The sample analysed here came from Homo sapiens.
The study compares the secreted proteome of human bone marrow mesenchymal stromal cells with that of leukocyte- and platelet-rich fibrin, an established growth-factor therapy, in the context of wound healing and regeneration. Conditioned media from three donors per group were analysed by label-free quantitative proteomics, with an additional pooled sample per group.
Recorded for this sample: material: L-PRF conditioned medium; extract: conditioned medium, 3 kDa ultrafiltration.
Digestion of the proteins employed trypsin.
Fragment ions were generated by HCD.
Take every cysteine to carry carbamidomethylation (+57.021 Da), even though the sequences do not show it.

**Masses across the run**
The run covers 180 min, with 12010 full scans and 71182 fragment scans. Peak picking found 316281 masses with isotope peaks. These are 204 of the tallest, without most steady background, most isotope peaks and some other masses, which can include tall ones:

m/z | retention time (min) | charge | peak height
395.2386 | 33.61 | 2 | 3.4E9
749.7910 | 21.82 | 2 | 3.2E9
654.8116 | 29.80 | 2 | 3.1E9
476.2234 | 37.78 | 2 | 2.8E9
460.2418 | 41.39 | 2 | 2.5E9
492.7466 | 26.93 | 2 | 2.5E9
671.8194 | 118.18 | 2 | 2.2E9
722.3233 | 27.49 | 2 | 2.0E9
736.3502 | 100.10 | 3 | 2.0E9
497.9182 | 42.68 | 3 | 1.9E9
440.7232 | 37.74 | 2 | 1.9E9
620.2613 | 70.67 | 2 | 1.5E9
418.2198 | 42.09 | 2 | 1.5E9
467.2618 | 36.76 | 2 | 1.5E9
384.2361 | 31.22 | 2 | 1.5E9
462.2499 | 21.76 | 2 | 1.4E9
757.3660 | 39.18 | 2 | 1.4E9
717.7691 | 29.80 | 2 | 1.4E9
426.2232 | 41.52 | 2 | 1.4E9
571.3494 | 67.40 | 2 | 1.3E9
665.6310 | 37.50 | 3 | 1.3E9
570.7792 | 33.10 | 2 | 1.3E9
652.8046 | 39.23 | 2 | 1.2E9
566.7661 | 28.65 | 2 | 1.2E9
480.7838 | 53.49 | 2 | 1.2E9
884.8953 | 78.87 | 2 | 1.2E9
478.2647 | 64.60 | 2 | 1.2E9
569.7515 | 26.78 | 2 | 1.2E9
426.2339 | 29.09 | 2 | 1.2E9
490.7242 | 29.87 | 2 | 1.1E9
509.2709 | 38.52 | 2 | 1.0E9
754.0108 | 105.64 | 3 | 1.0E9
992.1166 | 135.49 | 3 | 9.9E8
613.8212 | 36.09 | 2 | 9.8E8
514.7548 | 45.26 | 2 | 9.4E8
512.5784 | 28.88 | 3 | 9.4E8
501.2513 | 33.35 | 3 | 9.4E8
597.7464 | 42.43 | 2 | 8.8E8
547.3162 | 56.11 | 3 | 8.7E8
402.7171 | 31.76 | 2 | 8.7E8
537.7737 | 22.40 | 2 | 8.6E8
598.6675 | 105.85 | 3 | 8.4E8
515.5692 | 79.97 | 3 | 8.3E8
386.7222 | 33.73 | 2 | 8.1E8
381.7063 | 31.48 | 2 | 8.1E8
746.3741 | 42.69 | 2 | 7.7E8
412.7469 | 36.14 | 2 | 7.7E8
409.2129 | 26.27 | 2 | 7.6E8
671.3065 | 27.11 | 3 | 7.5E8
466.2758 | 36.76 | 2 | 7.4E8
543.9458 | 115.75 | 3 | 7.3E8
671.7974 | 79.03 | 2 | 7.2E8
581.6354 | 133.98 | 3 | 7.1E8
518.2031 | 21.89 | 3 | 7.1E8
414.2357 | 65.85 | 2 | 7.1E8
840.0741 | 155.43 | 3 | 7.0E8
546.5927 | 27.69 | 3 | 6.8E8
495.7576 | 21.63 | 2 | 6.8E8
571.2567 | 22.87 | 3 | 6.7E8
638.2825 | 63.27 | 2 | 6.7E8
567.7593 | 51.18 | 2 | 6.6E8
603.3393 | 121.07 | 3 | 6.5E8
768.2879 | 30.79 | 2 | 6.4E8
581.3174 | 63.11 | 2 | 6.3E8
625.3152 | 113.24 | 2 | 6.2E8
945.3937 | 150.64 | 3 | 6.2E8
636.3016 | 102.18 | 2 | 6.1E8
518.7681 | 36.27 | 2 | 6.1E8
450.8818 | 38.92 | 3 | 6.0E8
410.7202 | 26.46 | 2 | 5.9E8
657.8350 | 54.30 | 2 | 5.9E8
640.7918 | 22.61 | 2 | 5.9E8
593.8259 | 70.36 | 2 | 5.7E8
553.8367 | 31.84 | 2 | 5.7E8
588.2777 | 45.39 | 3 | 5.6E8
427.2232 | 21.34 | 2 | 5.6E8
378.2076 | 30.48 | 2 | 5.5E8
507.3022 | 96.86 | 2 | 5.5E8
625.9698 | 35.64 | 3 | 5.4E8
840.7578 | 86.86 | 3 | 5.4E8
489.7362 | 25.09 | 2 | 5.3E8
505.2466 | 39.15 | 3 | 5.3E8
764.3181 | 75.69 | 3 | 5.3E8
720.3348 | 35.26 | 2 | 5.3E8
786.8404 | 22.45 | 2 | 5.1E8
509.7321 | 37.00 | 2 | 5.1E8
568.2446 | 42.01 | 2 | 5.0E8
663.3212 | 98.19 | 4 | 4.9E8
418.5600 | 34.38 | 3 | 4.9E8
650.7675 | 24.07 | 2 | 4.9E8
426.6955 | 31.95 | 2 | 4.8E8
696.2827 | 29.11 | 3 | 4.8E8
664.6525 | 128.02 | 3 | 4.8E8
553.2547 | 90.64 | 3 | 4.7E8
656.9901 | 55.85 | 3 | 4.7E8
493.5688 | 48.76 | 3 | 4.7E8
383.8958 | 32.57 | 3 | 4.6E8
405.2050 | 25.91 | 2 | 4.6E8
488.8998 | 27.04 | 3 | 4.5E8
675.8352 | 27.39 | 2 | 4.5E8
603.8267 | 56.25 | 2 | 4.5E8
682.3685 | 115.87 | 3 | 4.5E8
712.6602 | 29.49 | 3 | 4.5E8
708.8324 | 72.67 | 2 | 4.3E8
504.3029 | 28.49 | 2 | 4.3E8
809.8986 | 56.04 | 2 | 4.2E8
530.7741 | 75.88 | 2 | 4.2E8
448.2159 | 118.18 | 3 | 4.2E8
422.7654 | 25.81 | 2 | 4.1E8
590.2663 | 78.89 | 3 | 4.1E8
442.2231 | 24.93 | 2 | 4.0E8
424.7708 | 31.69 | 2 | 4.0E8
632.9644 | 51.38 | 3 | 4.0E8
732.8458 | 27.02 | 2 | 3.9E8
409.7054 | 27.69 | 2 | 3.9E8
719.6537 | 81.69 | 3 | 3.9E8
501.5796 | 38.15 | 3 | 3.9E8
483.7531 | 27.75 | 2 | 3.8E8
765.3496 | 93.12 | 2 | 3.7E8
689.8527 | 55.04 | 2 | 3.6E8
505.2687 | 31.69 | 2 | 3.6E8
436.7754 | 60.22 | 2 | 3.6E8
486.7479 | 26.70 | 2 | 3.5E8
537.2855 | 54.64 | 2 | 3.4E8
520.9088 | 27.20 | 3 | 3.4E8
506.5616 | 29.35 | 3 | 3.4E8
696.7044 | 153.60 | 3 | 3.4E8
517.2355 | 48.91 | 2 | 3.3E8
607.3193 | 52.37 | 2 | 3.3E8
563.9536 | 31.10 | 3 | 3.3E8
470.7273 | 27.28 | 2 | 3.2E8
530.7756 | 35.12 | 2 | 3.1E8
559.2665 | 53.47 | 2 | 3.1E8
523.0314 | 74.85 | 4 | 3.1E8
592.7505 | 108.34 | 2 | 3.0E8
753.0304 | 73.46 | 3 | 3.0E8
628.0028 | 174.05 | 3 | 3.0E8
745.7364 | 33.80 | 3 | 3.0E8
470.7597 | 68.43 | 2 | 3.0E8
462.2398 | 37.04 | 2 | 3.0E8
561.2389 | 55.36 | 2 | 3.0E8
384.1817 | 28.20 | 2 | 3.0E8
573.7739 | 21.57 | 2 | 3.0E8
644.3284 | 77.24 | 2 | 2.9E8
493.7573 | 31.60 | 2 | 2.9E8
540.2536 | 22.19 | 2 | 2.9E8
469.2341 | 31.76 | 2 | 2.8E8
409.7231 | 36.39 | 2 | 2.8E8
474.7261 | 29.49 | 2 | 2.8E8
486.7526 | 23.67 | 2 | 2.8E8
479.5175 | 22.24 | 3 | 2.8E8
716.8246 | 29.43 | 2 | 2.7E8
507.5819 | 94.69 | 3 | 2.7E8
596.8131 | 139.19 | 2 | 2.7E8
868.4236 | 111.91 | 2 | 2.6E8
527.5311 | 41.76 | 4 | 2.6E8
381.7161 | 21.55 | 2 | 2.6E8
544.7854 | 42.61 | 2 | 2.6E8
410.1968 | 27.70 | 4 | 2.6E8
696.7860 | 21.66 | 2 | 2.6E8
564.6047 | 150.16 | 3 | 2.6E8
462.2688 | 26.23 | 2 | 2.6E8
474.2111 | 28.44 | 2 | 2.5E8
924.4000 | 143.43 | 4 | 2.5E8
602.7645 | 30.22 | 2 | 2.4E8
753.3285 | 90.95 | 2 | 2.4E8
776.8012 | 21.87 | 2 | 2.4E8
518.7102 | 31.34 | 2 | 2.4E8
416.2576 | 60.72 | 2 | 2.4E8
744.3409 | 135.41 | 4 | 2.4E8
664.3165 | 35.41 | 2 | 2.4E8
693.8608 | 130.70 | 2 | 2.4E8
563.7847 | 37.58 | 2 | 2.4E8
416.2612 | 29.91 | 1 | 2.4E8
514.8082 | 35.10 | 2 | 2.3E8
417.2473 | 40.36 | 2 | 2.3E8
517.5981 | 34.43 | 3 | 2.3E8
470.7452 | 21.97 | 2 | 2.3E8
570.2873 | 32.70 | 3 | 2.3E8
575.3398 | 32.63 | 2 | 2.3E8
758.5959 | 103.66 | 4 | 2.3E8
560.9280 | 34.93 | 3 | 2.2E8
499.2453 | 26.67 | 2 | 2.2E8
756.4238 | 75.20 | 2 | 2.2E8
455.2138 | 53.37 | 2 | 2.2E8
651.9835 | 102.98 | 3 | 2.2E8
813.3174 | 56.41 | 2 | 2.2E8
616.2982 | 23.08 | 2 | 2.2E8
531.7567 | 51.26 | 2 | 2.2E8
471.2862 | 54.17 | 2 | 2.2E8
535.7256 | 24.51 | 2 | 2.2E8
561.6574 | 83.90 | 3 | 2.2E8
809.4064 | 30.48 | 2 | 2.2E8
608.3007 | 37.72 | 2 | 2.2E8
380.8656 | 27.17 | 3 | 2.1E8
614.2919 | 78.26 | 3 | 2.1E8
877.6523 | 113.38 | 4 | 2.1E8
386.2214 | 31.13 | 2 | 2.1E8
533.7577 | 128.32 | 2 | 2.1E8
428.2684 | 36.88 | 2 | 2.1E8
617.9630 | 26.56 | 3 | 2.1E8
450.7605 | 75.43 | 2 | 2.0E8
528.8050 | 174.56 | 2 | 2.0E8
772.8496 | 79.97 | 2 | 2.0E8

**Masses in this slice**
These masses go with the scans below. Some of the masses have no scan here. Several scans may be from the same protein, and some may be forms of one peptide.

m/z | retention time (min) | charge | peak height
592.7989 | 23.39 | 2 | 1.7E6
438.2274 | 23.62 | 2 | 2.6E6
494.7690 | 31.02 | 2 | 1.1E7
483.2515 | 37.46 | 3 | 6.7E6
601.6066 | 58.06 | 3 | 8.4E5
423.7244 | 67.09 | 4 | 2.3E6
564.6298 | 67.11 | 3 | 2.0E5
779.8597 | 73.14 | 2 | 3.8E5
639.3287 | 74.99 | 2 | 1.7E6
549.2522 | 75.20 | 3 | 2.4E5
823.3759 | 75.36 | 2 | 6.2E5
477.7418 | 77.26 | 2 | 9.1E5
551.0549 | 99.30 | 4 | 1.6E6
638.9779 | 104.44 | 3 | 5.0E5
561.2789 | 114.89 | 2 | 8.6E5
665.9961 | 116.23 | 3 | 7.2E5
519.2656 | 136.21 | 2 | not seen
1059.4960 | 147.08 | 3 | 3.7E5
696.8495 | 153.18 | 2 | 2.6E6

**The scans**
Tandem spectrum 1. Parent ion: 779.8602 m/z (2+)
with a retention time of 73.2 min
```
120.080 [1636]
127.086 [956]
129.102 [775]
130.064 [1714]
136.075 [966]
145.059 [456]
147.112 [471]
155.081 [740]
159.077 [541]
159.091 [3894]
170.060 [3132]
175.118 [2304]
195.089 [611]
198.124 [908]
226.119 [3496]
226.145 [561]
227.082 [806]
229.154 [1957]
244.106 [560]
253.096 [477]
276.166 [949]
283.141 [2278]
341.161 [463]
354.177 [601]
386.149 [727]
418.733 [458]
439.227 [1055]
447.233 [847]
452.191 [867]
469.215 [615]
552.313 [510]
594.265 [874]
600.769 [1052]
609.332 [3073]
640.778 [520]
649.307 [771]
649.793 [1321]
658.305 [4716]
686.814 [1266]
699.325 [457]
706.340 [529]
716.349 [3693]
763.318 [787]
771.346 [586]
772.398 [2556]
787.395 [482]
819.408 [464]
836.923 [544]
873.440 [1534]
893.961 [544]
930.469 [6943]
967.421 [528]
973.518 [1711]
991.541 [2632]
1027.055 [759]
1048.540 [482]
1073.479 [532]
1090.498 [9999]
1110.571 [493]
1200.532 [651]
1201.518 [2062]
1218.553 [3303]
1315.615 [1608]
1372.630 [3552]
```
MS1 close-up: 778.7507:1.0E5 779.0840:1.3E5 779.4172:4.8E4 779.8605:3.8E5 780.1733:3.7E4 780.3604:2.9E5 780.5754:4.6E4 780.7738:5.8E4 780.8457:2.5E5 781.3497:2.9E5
Peak annotations:
| m/z | ion |
|---|---|
| 127.086 | int GP-CO |
| 136.075 | Y immonium |
| 155.081 | int GP |
| 159.077 | int GT |
| 159.091 | W immonium |
| 175.118 | y(1) |
| 198.124 | int PQ-CO |
| 226.119 | int PQ |
| 244.106 | b(2) |
| 276.166 | y(2) |
| 283.141 | int GPQ |
| 341.161 | b(3) |
| 386.149 | int PQC |
| 439.227 | y(3) |
| 452.191 | b(4)-NH3 |
| 469.215 | b(4) |
| 552.313 | y(4) |
| 600.769 | y(10)-H2O²⁺ |
| 609.332 | y(5) |
| 649.307 | y(11)-H2O²⁺ |
| 649.793 | y(11)-NH3²⁺ |
| 658.305 | y(11)²⁺ |
| 686.814 | y(12)²⁺ |
| 771.346 | precursor-NH3²⁺ |
| 772.398 | y(6) |
| 873.440 | y(7) |
| 930.469 | y(8) |
| 1073.479 | y(9)-NH3 |
| 1090.498 | y(9) |
| 1200.532 | y(10)-H2O |
| 1201.518 | y(10)-NH3 |
| 1218.553 | y(10) |
| 1315.615 | y(11) |
| 1372.630 | y(12) |
Best candidate: WGPQCGTYGLYTR
Match confidence: 99%
Other possibilities: none
From: Complement C1s subcomponent (C1S, P09871)

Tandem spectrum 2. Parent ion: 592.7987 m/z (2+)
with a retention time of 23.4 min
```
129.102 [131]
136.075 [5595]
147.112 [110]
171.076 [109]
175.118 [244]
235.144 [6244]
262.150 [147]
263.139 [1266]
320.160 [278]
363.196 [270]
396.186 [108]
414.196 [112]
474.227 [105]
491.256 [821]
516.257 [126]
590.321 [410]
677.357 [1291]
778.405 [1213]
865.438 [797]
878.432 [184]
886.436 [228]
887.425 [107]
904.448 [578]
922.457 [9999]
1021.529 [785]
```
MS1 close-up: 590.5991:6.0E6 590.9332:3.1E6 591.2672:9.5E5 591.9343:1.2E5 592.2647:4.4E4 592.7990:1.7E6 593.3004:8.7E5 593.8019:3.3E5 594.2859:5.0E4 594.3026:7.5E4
Peak annotations:
| m/z | ion |
|---|---|
| 136.075 | Y immonium |
| 175.118 | y(1) |
| 235.144 | a(2) |
| 262.150 | y(2) |
| 263.139 | b(2) |
| 320.160 | b(3) |
| 363.196 | y(3) |
| 474.227 | y(4)-NH3 |
| 491.256 | y(4) |
| 590.321 | y(5) |
| 677.357 | y(6) |
| 778.405 | y(7) |
| 865.438 | y(8) |
| 904.448 | y(9)-H2O |
| 922.457 | y(9) |
| 1021.529 | y(10) |
Best candidate: YVGSTSVQTSR
Match confidence: 99%
Other possibilities: none
From: Complement C1s subcomponent (C1S, P09871)

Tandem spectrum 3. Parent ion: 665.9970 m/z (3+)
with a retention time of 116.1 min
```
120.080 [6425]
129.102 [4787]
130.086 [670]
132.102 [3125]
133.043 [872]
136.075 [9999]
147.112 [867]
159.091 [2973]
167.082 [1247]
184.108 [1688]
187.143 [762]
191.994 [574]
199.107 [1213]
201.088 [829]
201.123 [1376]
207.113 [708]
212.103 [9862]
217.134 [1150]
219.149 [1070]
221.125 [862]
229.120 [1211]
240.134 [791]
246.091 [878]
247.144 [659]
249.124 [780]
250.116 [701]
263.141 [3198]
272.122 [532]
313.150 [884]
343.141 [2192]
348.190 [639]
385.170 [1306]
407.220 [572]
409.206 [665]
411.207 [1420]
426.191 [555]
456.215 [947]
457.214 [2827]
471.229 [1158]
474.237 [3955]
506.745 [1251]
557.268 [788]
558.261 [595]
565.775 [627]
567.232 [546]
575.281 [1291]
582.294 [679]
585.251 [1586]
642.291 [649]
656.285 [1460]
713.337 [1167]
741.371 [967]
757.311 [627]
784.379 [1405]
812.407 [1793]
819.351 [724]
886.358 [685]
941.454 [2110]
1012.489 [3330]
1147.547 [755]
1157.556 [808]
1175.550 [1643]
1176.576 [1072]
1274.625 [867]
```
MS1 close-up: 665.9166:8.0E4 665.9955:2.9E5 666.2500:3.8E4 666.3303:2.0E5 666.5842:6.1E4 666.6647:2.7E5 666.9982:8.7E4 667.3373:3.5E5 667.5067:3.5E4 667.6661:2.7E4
Peak annotations:
| m/z | ion |
|---|---|
| 120.080 | F immonium |
| 132.102 | y(1) |
| 136.075 | Y immonium |
| 184.108 | int PN-CO |
| 199.107 | int PT |
| 201.088 | int AE |
| 201.123 | a(2) |
| 212.103 | int PN |
| 219.149 | int VF-CO |
| 221.125 | int FT-CO |
| 229.120 | b(2) |
| 246.091 | int NM |
| 247.144 | int VF |
| 249.124 | int FT |
| 263.141 | y(2) |
| 272.122 | int AEA |
| 313.150 | int TPN |
| 343.141 | int PNM |
| 348.190 | int VFT |
| 385.170 | int PTAD |
| 457.214 | y(4)-NH3 |
| 471.229 | b(9)²⁺ |
| 474.237 | y(4) |
| 506.745 | b(10)²⁺ |
| 557.268 | y(5)-H2O |
| 558.261 | y(5)-NH3 |
| 575.281 | y(5) |
| 585.251 | int PTADAE |
| 741.371 | b(7) |
| 812.407 | b(8) |
| 941.454 | b(9) |
| 1012.489 | b(10) |
| 1157.556 | b(11)-H2O |
| 1175.550 | b(11) |
| 1274.625 | b(12) |
Best candidate: VEKPTADAEAYVFTPNMI
Match confidence: 99%
Other possibilities: none
From: Complement C1s subcomponent (C1S, P09871)

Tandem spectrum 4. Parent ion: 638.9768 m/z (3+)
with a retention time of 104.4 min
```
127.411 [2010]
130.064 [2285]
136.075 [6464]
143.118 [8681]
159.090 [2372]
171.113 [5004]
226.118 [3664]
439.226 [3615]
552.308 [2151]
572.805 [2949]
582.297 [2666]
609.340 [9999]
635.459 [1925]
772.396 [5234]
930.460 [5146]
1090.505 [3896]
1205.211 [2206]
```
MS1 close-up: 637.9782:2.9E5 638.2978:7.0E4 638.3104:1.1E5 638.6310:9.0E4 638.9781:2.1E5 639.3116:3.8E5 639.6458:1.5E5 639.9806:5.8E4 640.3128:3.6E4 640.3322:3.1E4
Compared with scan 1, the neutral mass is about 356.20 Da heavier. Recurring here: scan 1's y(3), y(4), y(5), y(6), y(8) and y(9).
Peak annotations:
| m/z | ion |
|---|---|
| 136.075 | Y immonium |
| 143.118 | a(2) |
| 159.090 | W immonium |
| 171.113 | b(2) |
| 226.118 | int PQ |
| 439.226 | y(3) |
| 552.308 | y(4) |
| 582.297 | b(6)-H2O |
| 609.340 | y(5) |
| 772.396 | y(6) |
| 930.460 | y(8) |
| 1090.505 | y(9) |
Best candidate: GLVSWGPQCGTYGLYTR
Match confidence: 90%
Other possibilities: none
From: Complement C1s subcomponent (C1S, P09871)

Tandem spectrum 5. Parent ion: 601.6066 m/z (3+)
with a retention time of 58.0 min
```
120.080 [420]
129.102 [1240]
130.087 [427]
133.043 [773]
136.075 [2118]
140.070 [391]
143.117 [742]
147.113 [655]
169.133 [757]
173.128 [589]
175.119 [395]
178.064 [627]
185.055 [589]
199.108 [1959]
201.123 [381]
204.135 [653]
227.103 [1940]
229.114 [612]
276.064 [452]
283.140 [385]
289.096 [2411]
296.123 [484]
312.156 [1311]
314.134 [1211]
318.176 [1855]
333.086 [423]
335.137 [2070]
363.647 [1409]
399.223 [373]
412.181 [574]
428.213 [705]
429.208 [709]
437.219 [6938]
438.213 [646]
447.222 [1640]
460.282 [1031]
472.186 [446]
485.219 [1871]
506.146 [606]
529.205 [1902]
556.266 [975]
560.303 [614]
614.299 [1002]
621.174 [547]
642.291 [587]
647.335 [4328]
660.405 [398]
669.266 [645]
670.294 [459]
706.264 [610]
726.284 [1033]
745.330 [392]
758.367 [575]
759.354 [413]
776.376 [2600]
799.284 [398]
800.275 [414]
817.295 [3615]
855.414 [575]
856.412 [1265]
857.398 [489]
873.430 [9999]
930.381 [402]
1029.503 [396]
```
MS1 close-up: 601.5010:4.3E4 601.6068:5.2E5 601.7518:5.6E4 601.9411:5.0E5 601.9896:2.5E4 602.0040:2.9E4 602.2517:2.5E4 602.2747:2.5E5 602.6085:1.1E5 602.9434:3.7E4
Peak annotations:
| m/z | ion |
|---|---|
| 129.102 | y(1)-H2O |
| 130.087 | y(1)-NH3 |
| 133.043 | a(1) |
| 147.113 | y(1) |
| 173.128 | int SI-CO |
| 199.108 | int PE-CO |
| 201.123 | int SI |
| 204.135 | y(2) |
| 227.103 | int PE |
| 276.064 | int DC |
| 289.096 | b(2) |
| 296.123 | int PES-H2O |
| 312.156 | int PVD |
| 314.134 | int PES |
| 318.176 | y(3) |
| 333.086 | int DCG |
| 428.213 | y(8)-H2O²⁺ |
| 429.208 | y(4)-H2O |
| 437.219 | y(8)²⁺ |
| 447.222 | y(4) |
| 472.186 | int PVDC |
| 485.219 | b(4) |
| 529.205 | int PVDCG |
| 560.303 | y(5) |
| 642.291 | int PVDCGI |
| 647.335 | y(6) |
| 758.367 | y(7)-H2O |
| 759.354 | y(7)-NH3 |
| 776.376 | y(7) |
| 799.284 | b(7)-H2O |
| 800.275 | b(7)-NH3 |
| 817.295 | b(7) |
| 855.414 | y(8)-H2O |
| 856.412 | y(8)-NH3 |
| 873.430 | y(8) |
| 930.381 | b(8) |
Best candidate: CQPVDCGIPESIENGK
Match confidence: 99%
Other possibilities: none
From: Complement C1s subcomponent (C1S, P09871)

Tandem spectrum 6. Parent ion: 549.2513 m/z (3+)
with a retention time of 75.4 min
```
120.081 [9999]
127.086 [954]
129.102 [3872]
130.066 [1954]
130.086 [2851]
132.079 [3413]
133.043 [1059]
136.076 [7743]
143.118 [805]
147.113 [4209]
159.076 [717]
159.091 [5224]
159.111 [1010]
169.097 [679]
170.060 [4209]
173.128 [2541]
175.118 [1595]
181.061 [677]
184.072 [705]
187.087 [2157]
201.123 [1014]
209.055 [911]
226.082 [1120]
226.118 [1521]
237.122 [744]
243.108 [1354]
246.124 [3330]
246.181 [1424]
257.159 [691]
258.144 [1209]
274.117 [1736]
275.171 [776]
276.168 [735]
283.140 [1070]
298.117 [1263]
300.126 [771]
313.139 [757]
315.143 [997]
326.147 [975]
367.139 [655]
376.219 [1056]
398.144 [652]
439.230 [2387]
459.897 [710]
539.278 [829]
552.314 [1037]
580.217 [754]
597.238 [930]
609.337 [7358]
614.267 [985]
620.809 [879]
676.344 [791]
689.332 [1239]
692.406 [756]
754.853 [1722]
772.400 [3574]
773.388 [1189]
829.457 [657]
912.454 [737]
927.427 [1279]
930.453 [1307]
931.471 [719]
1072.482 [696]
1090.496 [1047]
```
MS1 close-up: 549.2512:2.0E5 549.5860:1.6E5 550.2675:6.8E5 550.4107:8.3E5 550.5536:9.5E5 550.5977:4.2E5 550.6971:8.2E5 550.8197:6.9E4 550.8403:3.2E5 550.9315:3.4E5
Against scan 1, the neutral mass is about 87.03 Da heavier. Recurring here: scan 1's y(1), y(2), y(3), y(4), y(5), y(6), y(8) and y(9).
Peak annotations:
| m/z | ion |
|---|---|
| 133.043 | C(cam) immonium |
| 136.076 | Y immonium |
| 159.091 | W immonium |
| 175.118 | y(1) |
| 246.124 | a(2) |
| 274.117 | b(2) |
| 276.168 | y(2) |
| 283.140 | int GPQ |
| 439.230 | y(3) |
| 552.314 | y(4) |
| 609.337 | y(5) |
| 772.400 | y(6) |
| 912.454 | y(8)-H2O |
| 930.453 | y(8) |
| 1072.482 | y(9)-H2O |
| 1090.496 | y(9) |
Best candidate: SWGPQCGTYGLYTR
Match confidence: 98%
Other possibilities: none
From: Complement C1s subcomponent (C1S, P09871)

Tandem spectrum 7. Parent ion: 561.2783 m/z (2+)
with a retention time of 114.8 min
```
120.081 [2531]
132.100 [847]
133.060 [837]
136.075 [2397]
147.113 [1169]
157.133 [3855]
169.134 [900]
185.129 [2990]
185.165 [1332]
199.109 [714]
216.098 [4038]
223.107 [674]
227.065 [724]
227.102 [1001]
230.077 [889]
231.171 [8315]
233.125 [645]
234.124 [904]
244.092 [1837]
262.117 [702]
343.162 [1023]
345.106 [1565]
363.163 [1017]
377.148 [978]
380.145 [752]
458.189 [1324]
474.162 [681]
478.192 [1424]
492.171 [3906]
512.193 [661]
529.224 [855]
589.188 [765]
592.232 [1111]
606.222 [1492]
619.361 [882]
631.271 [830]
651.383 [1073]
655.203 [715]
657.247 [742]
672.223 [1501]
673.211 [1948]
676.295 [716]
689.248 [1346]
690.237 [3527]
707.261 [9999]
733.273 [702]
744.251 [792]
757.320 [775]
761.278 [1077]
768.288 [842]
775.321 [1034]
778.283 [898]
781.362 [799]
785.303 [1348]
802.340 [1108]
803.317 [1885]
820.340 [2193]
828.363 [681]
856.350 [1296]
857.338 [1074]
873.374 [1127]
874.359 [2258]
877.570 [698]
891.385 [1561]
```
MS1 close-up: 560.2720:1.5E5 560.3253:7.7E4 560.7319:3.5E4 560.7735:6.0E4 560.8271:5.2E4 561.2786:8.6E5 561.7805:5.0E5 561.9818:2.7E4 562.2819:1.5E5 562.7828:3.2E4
Peak annotations:
| m/z | ion |
|---|---|
| 120.081 | F immonium |
| 157.133 | int IA-CO |
| 185.129 | int IA |
| 216.098 | b(2) |
| 230.077 | int DN |
| 231.171 | y(2) |
| 234.124 | int NF-CO |
| 262.117 | int NF |
| 343.162 | int NDI |
| 345.106 | int DND |
| 363.163 | b(3) |
| 458.189 | int DNDI |
| 478.192 | b(4) |
| 492.171 | int FDND |
| 592.232 | b(5) |
| 689.248 | b(6)-H2O |
| 690.237 | b(6)-NH3 |
| 707.261 | b(6) |
| 802.340 | b(7)-H2O |
| 803.317 | b(7)-NH3 |
| 820.340 | b(7) |
| 873.374 | b(8)-H2O |
| 874.359 | b(8)-NH3 |
| 891.385 | b(8) |
Best candidate: TNFDNDIALV
Match confidence: 99%
Other possibilities: none
From: Complement C1s subcomponent (C1S, P09871)

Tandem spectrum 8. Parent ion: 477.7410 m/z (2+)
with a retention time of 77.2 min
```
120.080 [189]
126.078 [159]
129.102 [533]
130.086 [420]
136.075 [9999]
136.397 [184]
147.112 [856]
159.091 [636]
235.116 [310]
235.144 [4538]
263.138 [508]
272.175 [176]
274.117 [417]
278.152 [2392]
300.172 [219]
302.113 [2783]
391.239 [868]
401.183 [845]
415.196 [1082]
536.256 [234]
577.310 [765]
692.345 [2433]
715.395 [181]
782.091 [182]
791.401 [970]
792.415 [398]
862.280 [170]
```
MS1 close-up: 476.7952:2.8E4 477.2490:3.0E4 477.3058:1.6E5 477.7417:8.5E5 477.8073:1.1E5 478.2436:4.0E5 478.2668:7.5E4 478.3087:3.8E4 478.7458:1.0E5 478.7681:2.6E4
Peak annotations:
| m/z | ion |
|---|---|
| 129.102 | y(1)-H2O |
| 130.086 | y(1)-NH3 |
| 136.075 | Y immonium |
| 147.112 | y(1) |
| 159.091 | W immonium |
| 235.144 | a(2) |
| 263.138 | b(2) |
| 272.175 | int WI-CO |
| 274.117 | int DW-CO |
| 278.152 | y(2) |
| 300.172 | int WI |
| 302.113 | int DW |
| 391.239 | y(3) |
| 401.183 | int VDW |
| 415.196 | int DWI |
| 577.310 | y(4) |
| 692.345 | y(5) |
| 791.401 | y(6) |
Best candidate: YVDWIMK
Match confidence: 99%
Other possibilities: none
From: Complement C1s subcomponent (C1S, P09871)

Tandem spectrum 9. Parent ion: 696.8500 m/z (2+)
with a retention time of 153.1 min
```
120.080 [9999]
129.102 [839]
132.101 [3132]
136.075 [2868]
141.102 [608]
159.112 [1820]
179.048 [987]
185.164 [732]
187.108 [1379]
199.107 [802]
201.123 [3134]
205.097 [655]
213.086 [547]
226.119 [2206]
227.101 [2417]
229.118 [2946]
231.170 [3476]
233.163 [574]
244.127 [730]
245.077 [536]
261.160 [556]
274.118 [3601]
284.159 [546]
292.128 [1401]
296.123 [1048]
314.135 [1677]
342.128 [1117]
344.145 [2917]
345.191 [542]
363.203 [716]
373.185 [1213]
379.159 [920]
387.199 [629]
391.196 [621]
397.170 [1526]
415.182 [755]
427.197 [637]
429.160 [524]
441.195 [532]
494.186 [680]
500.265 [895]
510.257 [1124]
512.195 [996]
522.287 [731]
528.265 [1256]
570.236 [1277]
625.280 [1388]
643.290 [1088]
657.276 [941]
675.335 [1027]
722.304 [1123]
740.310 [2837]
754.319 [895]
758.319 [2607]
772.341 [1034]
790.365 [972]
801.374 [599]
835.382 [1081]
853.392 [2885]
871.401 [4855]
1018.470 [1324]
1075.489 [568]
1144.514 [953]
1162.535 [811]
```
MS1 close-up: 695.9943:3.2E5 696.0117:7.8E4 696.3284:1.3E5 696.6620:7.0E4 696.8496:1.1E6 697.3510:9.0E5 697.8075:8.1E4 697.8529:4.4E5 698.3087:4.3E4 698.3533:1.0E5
Peak annotations:
| m/z | ion |
|---|---|
| 120.080 | F immonium |
| 132.101 | y(1) |
| 159.112 | int SV-CO |
| 187.108 | int SV |
| 199.107 | int PE-CO |
| 201.123 | a(2) |
| 205.097 | int FG |
| 213.086 | int DP |
| 226.119 | int GSV-H2O |
| 227.101 | int PE |
| 229.118 | b(2) |
| 231.170 | y(2) |
| 233.163 | int LF-CO |
| 244.127 | int GSV |
| 245.077 | int ED |
| 261.160 | int LF |
| 274.118 | int FGS-H2O |
| 292.128 | int FGS |
| 296.123 | int PES-H2O |
| 314.135 | int PES |
| 342.128 | int EDP |
| 344.145 | b(3) |
| 391.196 | int FGSV |
| 415.182 | int PEST |
| 429.160 | int DPES |
| 441.195 | b(4) |
| 522.287 | y(5) |
| 528.265 | int PESTL |
| 570.236 | b(5) |
| 657.276 | b(6) |
| 675.335 | int PESTLF |
| 740.310 | b(7)-H2O |
| 758.319 | b(7) |
| 853.392 | b(8)-H2O |
| 871.401 | b(8) |
| 1018.470 | b(9) |
| 1075.489 | b(10) |
| 1144.514 | b(11)-H2O |
| 1162.535 | b(11) |
Best candidate: VEDPESTLFGSVI
Match confidence: 99%
Other possibilities: none
From: Complement C1s subcomponent (C1S, P09871)

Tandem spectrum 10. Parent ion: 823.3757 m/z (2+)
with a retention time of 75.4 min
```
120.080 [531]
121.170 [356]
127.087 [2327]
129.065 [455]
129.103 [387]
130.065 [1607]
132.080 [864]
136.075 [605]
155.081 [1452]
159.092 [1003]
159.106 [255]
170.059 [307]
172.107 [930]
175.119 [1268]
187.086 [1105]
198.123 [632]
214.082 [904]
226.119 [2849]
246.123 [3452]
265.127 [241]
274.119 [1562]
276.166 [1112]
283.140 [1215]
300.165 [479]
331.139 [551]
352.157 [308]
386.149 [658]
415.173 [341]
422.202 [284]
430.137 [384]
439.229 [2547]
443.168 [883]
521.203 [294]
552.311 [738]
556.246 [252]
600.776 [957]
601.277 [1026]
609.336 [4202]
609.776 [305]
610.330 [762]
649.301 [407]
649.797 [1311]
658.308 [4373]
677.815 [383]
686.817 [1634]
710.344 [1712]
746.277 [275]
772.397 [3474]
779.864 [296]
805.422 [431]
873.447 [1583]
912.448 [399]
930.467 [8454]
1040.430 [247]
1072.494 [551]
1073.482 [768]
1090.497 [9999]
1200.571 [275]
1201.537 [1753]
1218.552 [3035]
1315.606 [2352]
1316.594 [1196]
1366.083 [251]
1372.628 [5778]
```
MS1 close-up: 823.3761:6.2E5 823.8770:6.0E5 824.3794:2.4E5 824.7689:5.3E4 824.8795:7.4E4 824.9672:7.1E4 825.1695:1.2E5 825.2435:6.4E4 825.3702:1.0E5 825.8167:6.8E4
The same neutral mass as scan 6, at another charge and at about the same time. Recurring here: that scan's y(1), y(2), y(3), y(4), y(5), y(6), y(8) and y(9).
Peak annotations:
| m/z | ion |
|---|---|
| 127.087 | int GP-CO |
| 136.075 | Y immonium |
| 155.081 | int GP |
| 159.092 | W immonium |
| 175.119 | y(1) |
| 198.123 | int PQ-CO |
| 226.119 | int PQ |
| 246.123 | a(2) |
| 274.119 | b(2) |
| 276.166 | y(2) |
| 283.140 | int GPQ |
| 331.139 | b(3) |
| 386.149 | int PQC |
| 422.202 | y(3)-NH3 |
| 439.229 | y(3) |
| 443.168 | int GPQC |
| 552.311 | y(4) |
| 556.246 | b(5) |
| 600.776 | y(10)-H2O²⁺ |
| 601.277 | y(10)-H2O²⁺ isotope |
| 609.336 | y(5) |
| 609.776 | y(10)²⁺ |
| 649.301 | y(11)-H2O²⁺ |
| 649.797 | y(11)-NH3²⁺ |
| 658.308 | y(11)²⁺ |
| 677.815 | y(12)-H2O²⁺ |
| 686.817 | y(12)²⁺ |
| 772.397 | y(6) |
| 779.864 | y(13)²⁺ |
| 873.447 | y(7) |
| 912.448 | y(8)-H2O |
| 930.467 | y(8) |
| 1072.494 | y(9)-H2O |
| 1073.482 | y(9)-NH3 |
| 1090.497 | y(9) |
| 1201.537 | y(10)-NH3 |
| 1218.552 | y(10) |
| 1315.606 | y(11) |
| 1372.628 | y(12) |
Best candidate: SWGPQCGTYGLYTR
Match confidence: 99%
Other possibilities: none
From: Complement C1s subcomponent (C1S, P09871)

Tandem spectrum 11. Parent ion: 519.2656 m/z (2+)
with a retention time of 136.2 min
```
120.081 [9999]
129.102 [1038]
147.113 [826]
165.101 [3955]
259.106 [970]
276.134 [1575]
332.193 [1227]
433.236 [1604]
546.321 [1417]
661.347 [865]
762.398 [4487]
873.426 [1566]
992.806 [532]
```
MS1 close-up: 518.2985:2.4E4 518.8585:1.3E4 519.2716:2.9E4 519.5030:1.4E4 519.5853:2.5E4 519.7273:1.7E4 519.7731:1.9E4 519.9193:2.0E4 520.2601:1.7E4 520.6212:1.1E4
Peak annotations:
| m/z | ion |
|---|---|
| 120.081 | F immonium |
| 129.102 | y(1)-H2O |
| 147.113 | y(1) |
| 259.106 | b(2)-NH3 |
| 276.134 | b(2) |
| 332.193 | y(3) |
| 433.236 | y(4) |
| 546.321 | y(5) |
| 661.347 | y(6) |
| 762.398 | y(7) |
Best candidate: FQTDLTGQK
Match confidence: 99%
Other possibilities: none
From: Complement C1s subcomponent (C1S, P09871)

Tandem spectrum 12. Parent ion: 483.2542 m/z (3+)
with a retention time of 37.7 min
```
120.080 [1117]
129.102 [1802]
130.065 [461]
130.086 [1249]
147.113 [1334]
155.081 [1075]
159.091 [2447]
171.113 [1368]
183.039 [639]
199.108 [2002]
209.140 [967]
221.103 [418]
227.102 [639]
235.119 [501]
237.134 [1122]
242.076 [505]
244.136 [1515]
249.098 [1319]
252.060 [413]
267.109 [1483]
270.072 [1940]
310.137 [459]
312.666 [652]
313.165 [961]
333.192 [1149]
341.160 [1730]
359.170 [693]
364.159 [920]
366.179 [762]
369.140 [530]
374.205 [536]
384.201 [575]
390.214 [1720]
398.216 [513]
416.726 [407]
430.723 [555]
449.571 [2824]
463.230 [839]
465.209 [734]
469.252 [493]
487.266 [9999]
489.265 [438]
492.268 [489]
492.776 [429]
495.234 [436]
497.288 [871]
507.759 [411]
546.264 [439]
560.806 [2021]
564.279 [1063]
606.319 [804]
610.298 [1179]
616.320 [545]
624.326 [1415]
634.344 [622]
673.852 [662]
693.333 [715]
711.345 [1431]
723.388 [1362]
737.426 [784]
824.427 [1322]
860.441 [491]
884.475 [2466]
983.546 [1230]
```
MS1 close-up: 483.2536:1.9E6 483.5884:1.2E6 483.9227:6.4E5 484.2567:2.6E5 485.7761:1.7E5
Peak annotations:
| m/z | ion |
|---|---|
| 120.080 | F immonium |
| 129.102 | y(1)-H2O |
| 130.086 | y(1)-NH3 |
| 147.113 | y(1) |
| 155.081 | int PG |
| 159.091 | W immonium |
| 171.113 | a(2) |
| 199.108 | b(2) |
| 209.140 | int HV-CO |
| 227.102 | int PE |
| 235.119 | int HP |
| 237.134 | int HV |
| 244.136 | y(4)²⁺ |
| 249.098 | int EH-H2O |
| 267.109 | int EH |
| 310.137 | b(3)-H2O |
| 312.666 | y(5)²⁺ |
| 333.192 | y(2) |
| 341.160 | int PGW |
| 364.159 | int PEH |
| 366.179 | int EHV |
| 374.205 | y(9)³⁺ |
| 384.201 | int HVF |
| 390.214 | y(3) |
| 398.216 | int FIH |
| 449.571 | y(11)³⁺ |
| 463.230 | int PEHV |
| 465.209 | b(4) |
| 469.252 | y(4)-H2O |
| 487.266 | y(4) |
| 497.288 | int HVFI |
| 546.264 | b(5)-H2O |
| 560.806 | y(9)²⁺ |
| 564.279 | b(5) |
| 610.298 | int PEHVF |
| 616.320 | y(10)-H2O²⁺ |
| 624.326 | y(5) |
| 673.852 | y(11)²⁺ |
| 693.333 | b(6)-H2O |
| 711.345 | b(6) |
| 824.427 | b(7) |
| 884.475 | y(7) |
| 983.546 | y(8) |
Best candidate: TPEHVFIHPGWK
Match confidence: 99%
Other possibilities: none
From: Complement C1s subcomponent (C1S, P09871)

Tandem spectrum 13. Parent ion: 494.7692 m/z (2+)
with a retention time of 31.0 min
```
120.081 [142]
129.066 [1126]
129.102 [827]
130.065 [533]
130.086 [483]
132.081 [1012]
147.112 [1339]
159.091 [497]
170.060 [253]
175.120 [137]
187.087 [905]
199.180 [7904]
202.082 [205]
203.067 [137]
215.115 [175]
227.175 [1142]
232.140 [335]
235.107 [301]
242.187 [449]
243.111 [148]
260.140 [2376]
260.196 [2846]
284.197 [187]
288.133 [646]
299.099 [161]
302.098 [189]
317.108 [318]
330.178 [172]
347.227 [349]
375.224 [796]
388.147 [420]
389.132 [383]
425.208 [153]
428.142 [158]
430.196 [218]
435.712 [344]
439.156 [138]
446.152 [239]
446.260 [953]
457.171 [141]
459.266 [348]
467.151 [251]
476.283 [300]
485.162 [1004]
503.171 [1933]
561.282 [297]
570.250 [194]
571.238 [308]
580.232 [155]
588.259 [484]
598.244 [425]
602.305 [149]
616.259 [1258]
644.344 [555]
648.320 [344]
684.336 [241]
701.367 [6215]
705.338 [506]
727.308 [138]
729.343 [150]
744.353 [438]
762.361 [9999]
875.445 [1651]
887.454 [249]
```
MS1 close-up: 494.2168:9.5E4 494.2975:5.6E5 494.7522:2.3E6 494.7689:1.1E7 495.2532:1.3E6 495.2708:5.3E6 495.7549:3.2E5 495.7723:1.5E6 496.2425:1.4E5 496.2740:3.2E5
Peak annotations:
| m/z | ion |
|---|---|
| 129.102 | y(1)-H2O |
| 130.086 | y(1)-NH3 |
| 147.112 | y(1) |
| 199.180 | a(2) |
| 202.082 | int GGS |
| 203.067 | int SD |
| 227.175 | b(2) |
| 242.187 | y(2)-H2O |
| 260.196 | y(2) |
| 284.197 | b(3) |
| 302.098 | int DAD |
| 317.108 | int GGSD |
| 375.224 | y(3) |
| 389.132 | int SDAD |
| 446.260 | y(4) |
| 561.282 | y(5) |
| 648.320 | y(6) |
| 705.338 | y(7) |
| 729.343 | b(8) |
| 744.353 | y(8)-H2O |
| 762.361 | y(8) |
| 875.445 | y(9) |
Best candidate: IIGGSDADIK
Match confidence: 99%
Other possibilities: none
From: Complement C1s subcomponent (C1S, P09871)

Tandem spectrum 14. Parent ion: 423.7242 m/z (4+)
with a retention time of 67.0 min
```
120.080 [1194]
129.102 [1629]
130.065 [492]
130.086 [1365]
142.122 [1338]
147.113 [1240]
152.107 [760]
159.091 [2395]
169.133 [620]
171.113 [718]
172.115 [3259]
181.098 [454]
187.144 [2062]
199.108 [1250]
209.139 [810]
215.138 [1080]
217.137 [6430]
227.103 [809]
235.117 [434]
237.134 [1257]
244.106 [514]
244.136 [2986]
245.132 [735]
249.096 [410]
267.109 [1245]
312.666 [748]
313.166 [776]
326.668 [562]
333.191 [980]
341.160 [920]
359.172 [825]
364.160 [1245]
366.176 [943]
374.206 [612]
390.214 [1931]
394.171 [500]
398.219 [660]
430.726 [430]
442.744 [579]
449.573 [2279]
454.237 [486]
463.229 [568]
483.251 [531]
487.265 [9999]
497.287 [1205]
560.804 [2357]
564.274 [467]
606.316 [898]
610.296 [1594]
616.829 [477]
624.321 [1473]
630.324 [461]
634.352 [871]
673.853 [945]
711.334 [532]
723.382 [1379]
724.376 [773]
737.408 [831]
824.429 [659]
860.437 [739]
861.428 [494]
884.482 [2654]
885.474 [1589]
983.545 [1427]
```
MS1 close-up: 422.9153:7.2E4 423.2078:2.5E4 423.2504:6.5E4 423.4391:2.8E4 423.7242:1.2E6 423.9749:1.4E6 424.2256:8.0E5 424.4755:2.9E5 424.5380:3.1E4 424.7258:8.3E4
Relative to scan 12, this peptide measures about 244.13 Da heavier. Shared peaks include scan 12's y(5), y(5)²⁺, y(7), y(8), y(9)²⁺, y(9)³⁺, y(11)²⁺ and y(11)³⁺.
Peak annotations:
| m/z | ion |
|---|---|
| 120.080 | F immonium |
| 129.102 | y(1)-H2O |
| 130.086 | y(1)-NH3 |
| 147.113 | y(1) |
| 159.091 | W immonium |
| 171.113 | int TP-CO |
| 181.098 | int TP-H2O |
| 187.144 | int LT-CO |
| 199.108 | int TP |
| 209.139 | int HV-CO |
| 215.138 | int LT |
| 217.137 | a(2) |
| 227.103 | int PE |
| 235.117 | int HP |
| 237.134 | int HV |
| 244.106 | int GW |
| 244.136 | y(4)²⁺ |
| 245.132 | b(2) |
| 249.096 | int EH-H2O |
| 267.109 | int EH |
| 312.666 | y(5)²⁺ |
| 333.191 | y(2) |
| 341.160 | int PGW |
| 364.160 | int PEH |
| 366.176 | int EHV |
| 374.206 | y(9)³⁺ |
| 390.214 | y(3) |
| 398.219 | int FIH |
| 442.744 | y(7)²⁺ |
| 449.573 | y(11)³⁺ |
| 463.229 | int PEHV |
| 483.251 | y(12)³⁺ |
| 487.265 | y(4) |
| 497.287 | int HVFI |
| 560.804 | y(9)²⁺ |
| 610.296 | int PEHVF |
| 624.321 | y(5) |
| 673.853 | y(11)²⁺ |
| 723.382 | int PEHVFI |
| 724.376 | y(12)²⁺ |
| 737.408 | y(6) |
| 884.482 | y(7) |
| 983.545 | y(8) |
Best candidate: MLTPEHVFIHPGWK
Match confidence: 99%
Other possibilities: none
From: Complement C1s subcomponent (C1S, P09871)

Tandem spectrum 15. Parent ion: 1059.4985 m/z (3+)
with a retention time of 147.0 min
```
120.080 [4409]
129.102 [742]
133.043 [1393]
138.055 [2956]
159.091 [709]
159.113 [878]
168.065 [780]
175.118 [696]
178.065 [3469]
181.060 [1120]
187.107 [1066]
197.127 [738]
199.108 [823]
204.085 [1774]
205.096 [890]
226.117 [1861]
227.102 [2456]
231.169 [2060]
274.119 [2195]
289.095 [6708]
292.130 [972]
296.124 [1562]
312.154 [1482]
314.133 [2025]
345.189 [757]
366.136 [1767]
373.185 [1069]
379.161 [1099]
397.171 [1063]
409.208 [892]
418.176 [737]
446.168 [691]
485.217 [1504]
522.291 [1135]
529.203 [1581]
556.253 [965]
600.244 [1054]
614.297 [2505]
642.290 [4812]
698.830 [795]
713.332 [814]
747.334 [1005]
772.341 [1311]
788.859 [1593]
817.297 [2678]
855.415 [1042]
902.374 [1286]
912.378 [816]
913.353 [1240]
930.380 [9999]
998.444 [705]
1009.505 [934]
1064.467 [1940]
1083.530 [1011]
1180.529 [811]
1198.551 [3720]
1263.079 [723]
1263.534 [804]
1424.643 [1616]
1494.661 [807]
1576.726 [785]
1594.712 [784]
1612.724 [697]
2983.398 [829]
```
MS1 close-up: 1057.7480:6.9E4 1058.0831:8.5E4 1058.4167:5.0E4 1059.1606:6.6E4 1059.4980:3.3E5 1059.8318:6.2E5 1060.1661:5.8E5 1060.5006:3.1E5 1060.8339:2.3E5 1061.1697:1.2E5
Compared with scan 5, the neutral mass is about 1373.68 Da heavier. Recurring here: that scan's b(2), b(4), b(7) and b(8).
Peak annotations:
| m/z | ion |
|---|---|
| 120.080 | F immonium |
| 133.043 | a(1) |
| 231.169 | y(2) |
| 274.119 | int FGS-H2O |
| 289.095 | b(2) |
| 292.130 | int FGS |
| 296.124 | int PES-H2O |
| 312.154 | int PVD |
| 314.133 | int PES |
| 446.168 | int DCGI |
| 485.217 | b(4) |
| 522.291 | y(5) |
| 529.203 | int PVDCG |
| 600.244 | b(5) |
| 642.290 | int PVDCGI |
| 817.297 | b(7) |
| 913.353 | b(8)-NH3 |
| 930.380 | b(8) |
| 998.444 | b(18)-NH3²⁺ |
| 1064.467 | b(19)²⁺ |
Best candidate: CQPVDCGIPESIENGKVEDPESTLFGSVI
Match confidence: 90%
Other possibilities: none
From: Complement C1s subcomponent (C1S, P09871)

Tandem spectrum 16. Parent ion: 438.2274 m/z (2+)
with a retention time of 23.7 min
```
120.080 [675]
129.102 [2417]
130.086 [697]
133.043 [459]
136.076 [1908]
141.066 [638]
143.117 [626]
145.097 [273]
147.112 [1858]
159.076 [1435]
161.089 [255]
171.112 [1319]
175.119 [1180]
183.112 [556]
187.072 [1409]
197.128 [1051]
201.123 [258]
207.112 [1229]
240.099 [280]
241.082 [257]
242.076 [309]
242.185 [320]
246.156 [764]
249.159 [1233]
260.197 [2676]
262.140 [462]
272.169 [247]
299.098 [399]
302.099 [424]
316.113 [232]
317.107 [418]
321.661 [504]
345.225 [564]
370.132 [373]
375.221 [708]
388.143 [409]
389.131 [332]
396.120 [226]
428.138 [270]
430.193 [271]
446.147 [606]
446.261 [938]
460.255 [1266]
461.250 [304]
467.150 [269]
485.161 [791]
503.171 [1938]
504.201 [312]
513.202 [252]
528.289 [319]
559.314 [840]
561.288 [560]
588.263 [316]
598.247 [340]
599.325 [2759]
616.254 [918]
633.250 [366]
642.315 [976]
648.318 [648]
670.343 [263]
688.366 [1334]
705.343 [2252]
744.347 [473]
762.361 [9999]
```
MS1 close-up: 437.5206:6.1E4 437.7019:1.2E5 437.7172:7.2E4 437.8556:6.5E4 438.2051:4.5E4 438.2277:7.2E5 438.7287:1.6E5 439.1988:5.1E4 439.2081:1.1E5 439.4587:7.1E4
Relative to scan 13, this peptide measures about 113.08 Da lighter. Recurring here: scan 13's y(1), y(2), y(3), y(4), y(5), y(6), y(7) and y(8). Shifted by that mass: that scan's b(3) to 171.112 (b(2) here), b(8) to 616.254 (b(7) here).
Peak annotations:
| m/z | ion |
|---|---|
| 129.102 | y(1)-H2O |
| 130.086 | y(1)-NH3 |
| 143.117 | a(2) |
| 147.112 | y(1) |
| 159.076 | int DA-CO |
| 171.112 | b(2) |
| 187.072 | int DA |
| 242.185 | y(2)-H2O |
| 260.197 | y(2) |
| 302.099 | int DAD |
| 317.107 | int GGSD |
| 375.221 | y(3) |
| 389.131 | int SDAD |
| 430.193 | b(5) |
| 446.261 | y(4) |
| 561.288 | y(5) |
| 588.263 | a(7) |
| 598.247 | b(7)-H2O |
| 616.254 | b(7) |
| 648.318 | y(6) |
| 705.343 | y(7) |
| 744.347 | y(8)-H2O |
| 762.361 | y(8) |
Best candidate: IGGSDADIK
Match confidence: 99%
Other possibilities: none
From: Complement C1s subcomponent (C1S, P09871)

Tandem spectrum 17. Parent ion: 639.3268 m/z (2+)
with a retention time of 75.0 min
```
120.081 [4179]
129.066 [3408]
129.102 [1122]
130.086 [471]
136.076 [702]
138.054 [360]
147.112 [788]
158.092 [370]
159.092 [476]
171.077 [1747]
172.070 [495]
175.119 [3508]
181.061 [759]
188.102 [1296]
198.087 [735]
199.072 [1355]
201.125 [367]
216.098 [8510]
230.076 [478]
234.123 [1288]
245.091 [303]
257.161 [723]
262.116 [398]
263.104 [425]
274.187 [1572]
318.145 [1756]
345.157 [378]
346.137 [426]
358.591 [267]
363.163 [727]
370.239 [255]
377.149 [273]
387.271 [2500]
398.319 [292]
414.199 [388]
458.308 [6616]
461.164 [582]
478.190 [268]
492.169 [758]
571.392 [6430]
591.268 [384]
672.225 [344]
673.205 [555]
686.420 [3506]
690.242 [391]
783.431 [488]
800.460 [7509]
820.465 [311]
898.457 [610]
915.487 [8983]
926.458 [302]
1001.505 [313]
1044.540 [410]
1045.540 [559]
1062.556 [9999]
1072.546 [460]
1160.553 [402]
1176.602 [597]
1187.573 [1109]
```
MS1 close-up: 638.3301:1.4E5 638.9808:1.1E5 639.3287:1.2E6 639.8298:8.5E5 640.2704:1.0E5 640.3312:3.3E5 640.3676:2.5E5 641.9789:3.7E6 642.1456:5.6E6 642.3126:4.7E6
Relative to scan 7, the neutral mass is about 156.10 Da heavier. Shared peaks include that scan's b(2), b(3) and b(4). Moved by the same mass: that scan's y(2) to 387.271 (y(3) here).
Peak annotations:
| m/z | ion |
|---|---|
| 120.081 | F immonium |
| 158.092 | y(1)-NH3 |
| 175.119 | y(1) |
| 188.102 | a(2) |
| 198.087 | b(2)-H2O |
| 199.072 | b(2)-NH3 |
| 216.098 | b(2) |
| 230.076 | int DN |
| 234.123 | int NF-CO |
| 257.161 | y(2)-NH3 |
| 262.116 | int NF |
| 263.104 | int FD |
| 274.187 | y(2) |
| 345.157 | b(3)-H2O |
| 346.137 | b(3)-NH3 |
| 363.163 | b(3) |
| 387.271 | y(3) |
| 414.199 | int NDIA |
| 458.308 | y(4) |
| 461.164 | b(4)-NH3 |
| 478.190 | b(4) |
| 492.169 | int FDND |
| 571.392 | y(5) |
| 686.420 | y(6) |
| 690.242 | b(6)-NH3 |
| 783.431 | y(7)-NH3 |
| 800.460 | y(7) |
| 898.457 | y(8)-NH3 |
| 915.487 | y(8) |
| 1044.540 | y(9)-H2O |
| 1062.556 | y(9) |
| 1176.602 | y(10) |
Best candidate: TNFDNDIALVR
Match confidence: 99%
Other possibilities: none
From: Complement C1s subcomponent (C1S, P09871)

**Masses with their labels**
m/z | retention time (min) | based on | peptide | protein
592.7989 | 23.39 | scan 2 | YVGSTSVQTSR | C1S
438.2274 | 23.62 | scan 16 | IGGSDADIK | C1S
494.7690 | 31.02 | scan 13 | IIGGSDADIK | C1S
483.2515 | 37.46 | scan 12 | TPEHVFIHPGWK | C1S
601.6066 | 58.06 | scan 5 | CQPVDCGIPESIENGK | C1S
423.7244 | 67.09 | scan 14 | MLTPEHVFIHPGWK | C1S
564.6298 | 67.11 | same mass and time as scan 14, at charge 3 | MLTPEHVFIHPGWK | C1S
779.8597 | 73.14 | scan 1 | WGPQCGTYGLYTR | C1S
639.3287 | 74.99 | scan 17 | TNFDNDIALVR | C1S
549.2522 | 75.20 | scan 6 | SWGPQCGTYGLYTR | C1S
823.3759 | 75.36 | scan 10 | SWGPQCGTYGLYTR | C1S
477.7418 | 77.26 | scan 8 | YVDWIMK | C1S
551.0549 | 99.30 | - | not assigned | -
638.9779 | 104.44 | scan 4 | GLVSWGPQCGTYGLYTR | C1S
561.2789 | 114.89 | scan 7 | TNFDNDIALV | C1S
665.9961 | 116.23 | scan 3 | VEKPTADAEAYVFTPNMI | C1S
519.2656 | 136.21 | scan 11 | FQTDLTGQK | C1S
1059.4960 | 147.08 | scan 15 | CQPVDCGIPESIENGKVEDPESTLFGSVI | C1S
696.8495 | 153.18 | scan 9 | VEDPESTLFGSVI | C1S

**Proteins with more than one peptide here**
- Scans 1, 2, 3, 4, 5, 6, 7, 8, 9, 10, 11, 12, 13, 14, 15, 16 and 17: 16 peptides of Complement C1s subcomponent (C1S, P09871). These scans cover residues 272-280, 354-382, 438-447, 486-496, 502-515, 524-534, 600-617, 651-667 and 671-677 of its 688 residues.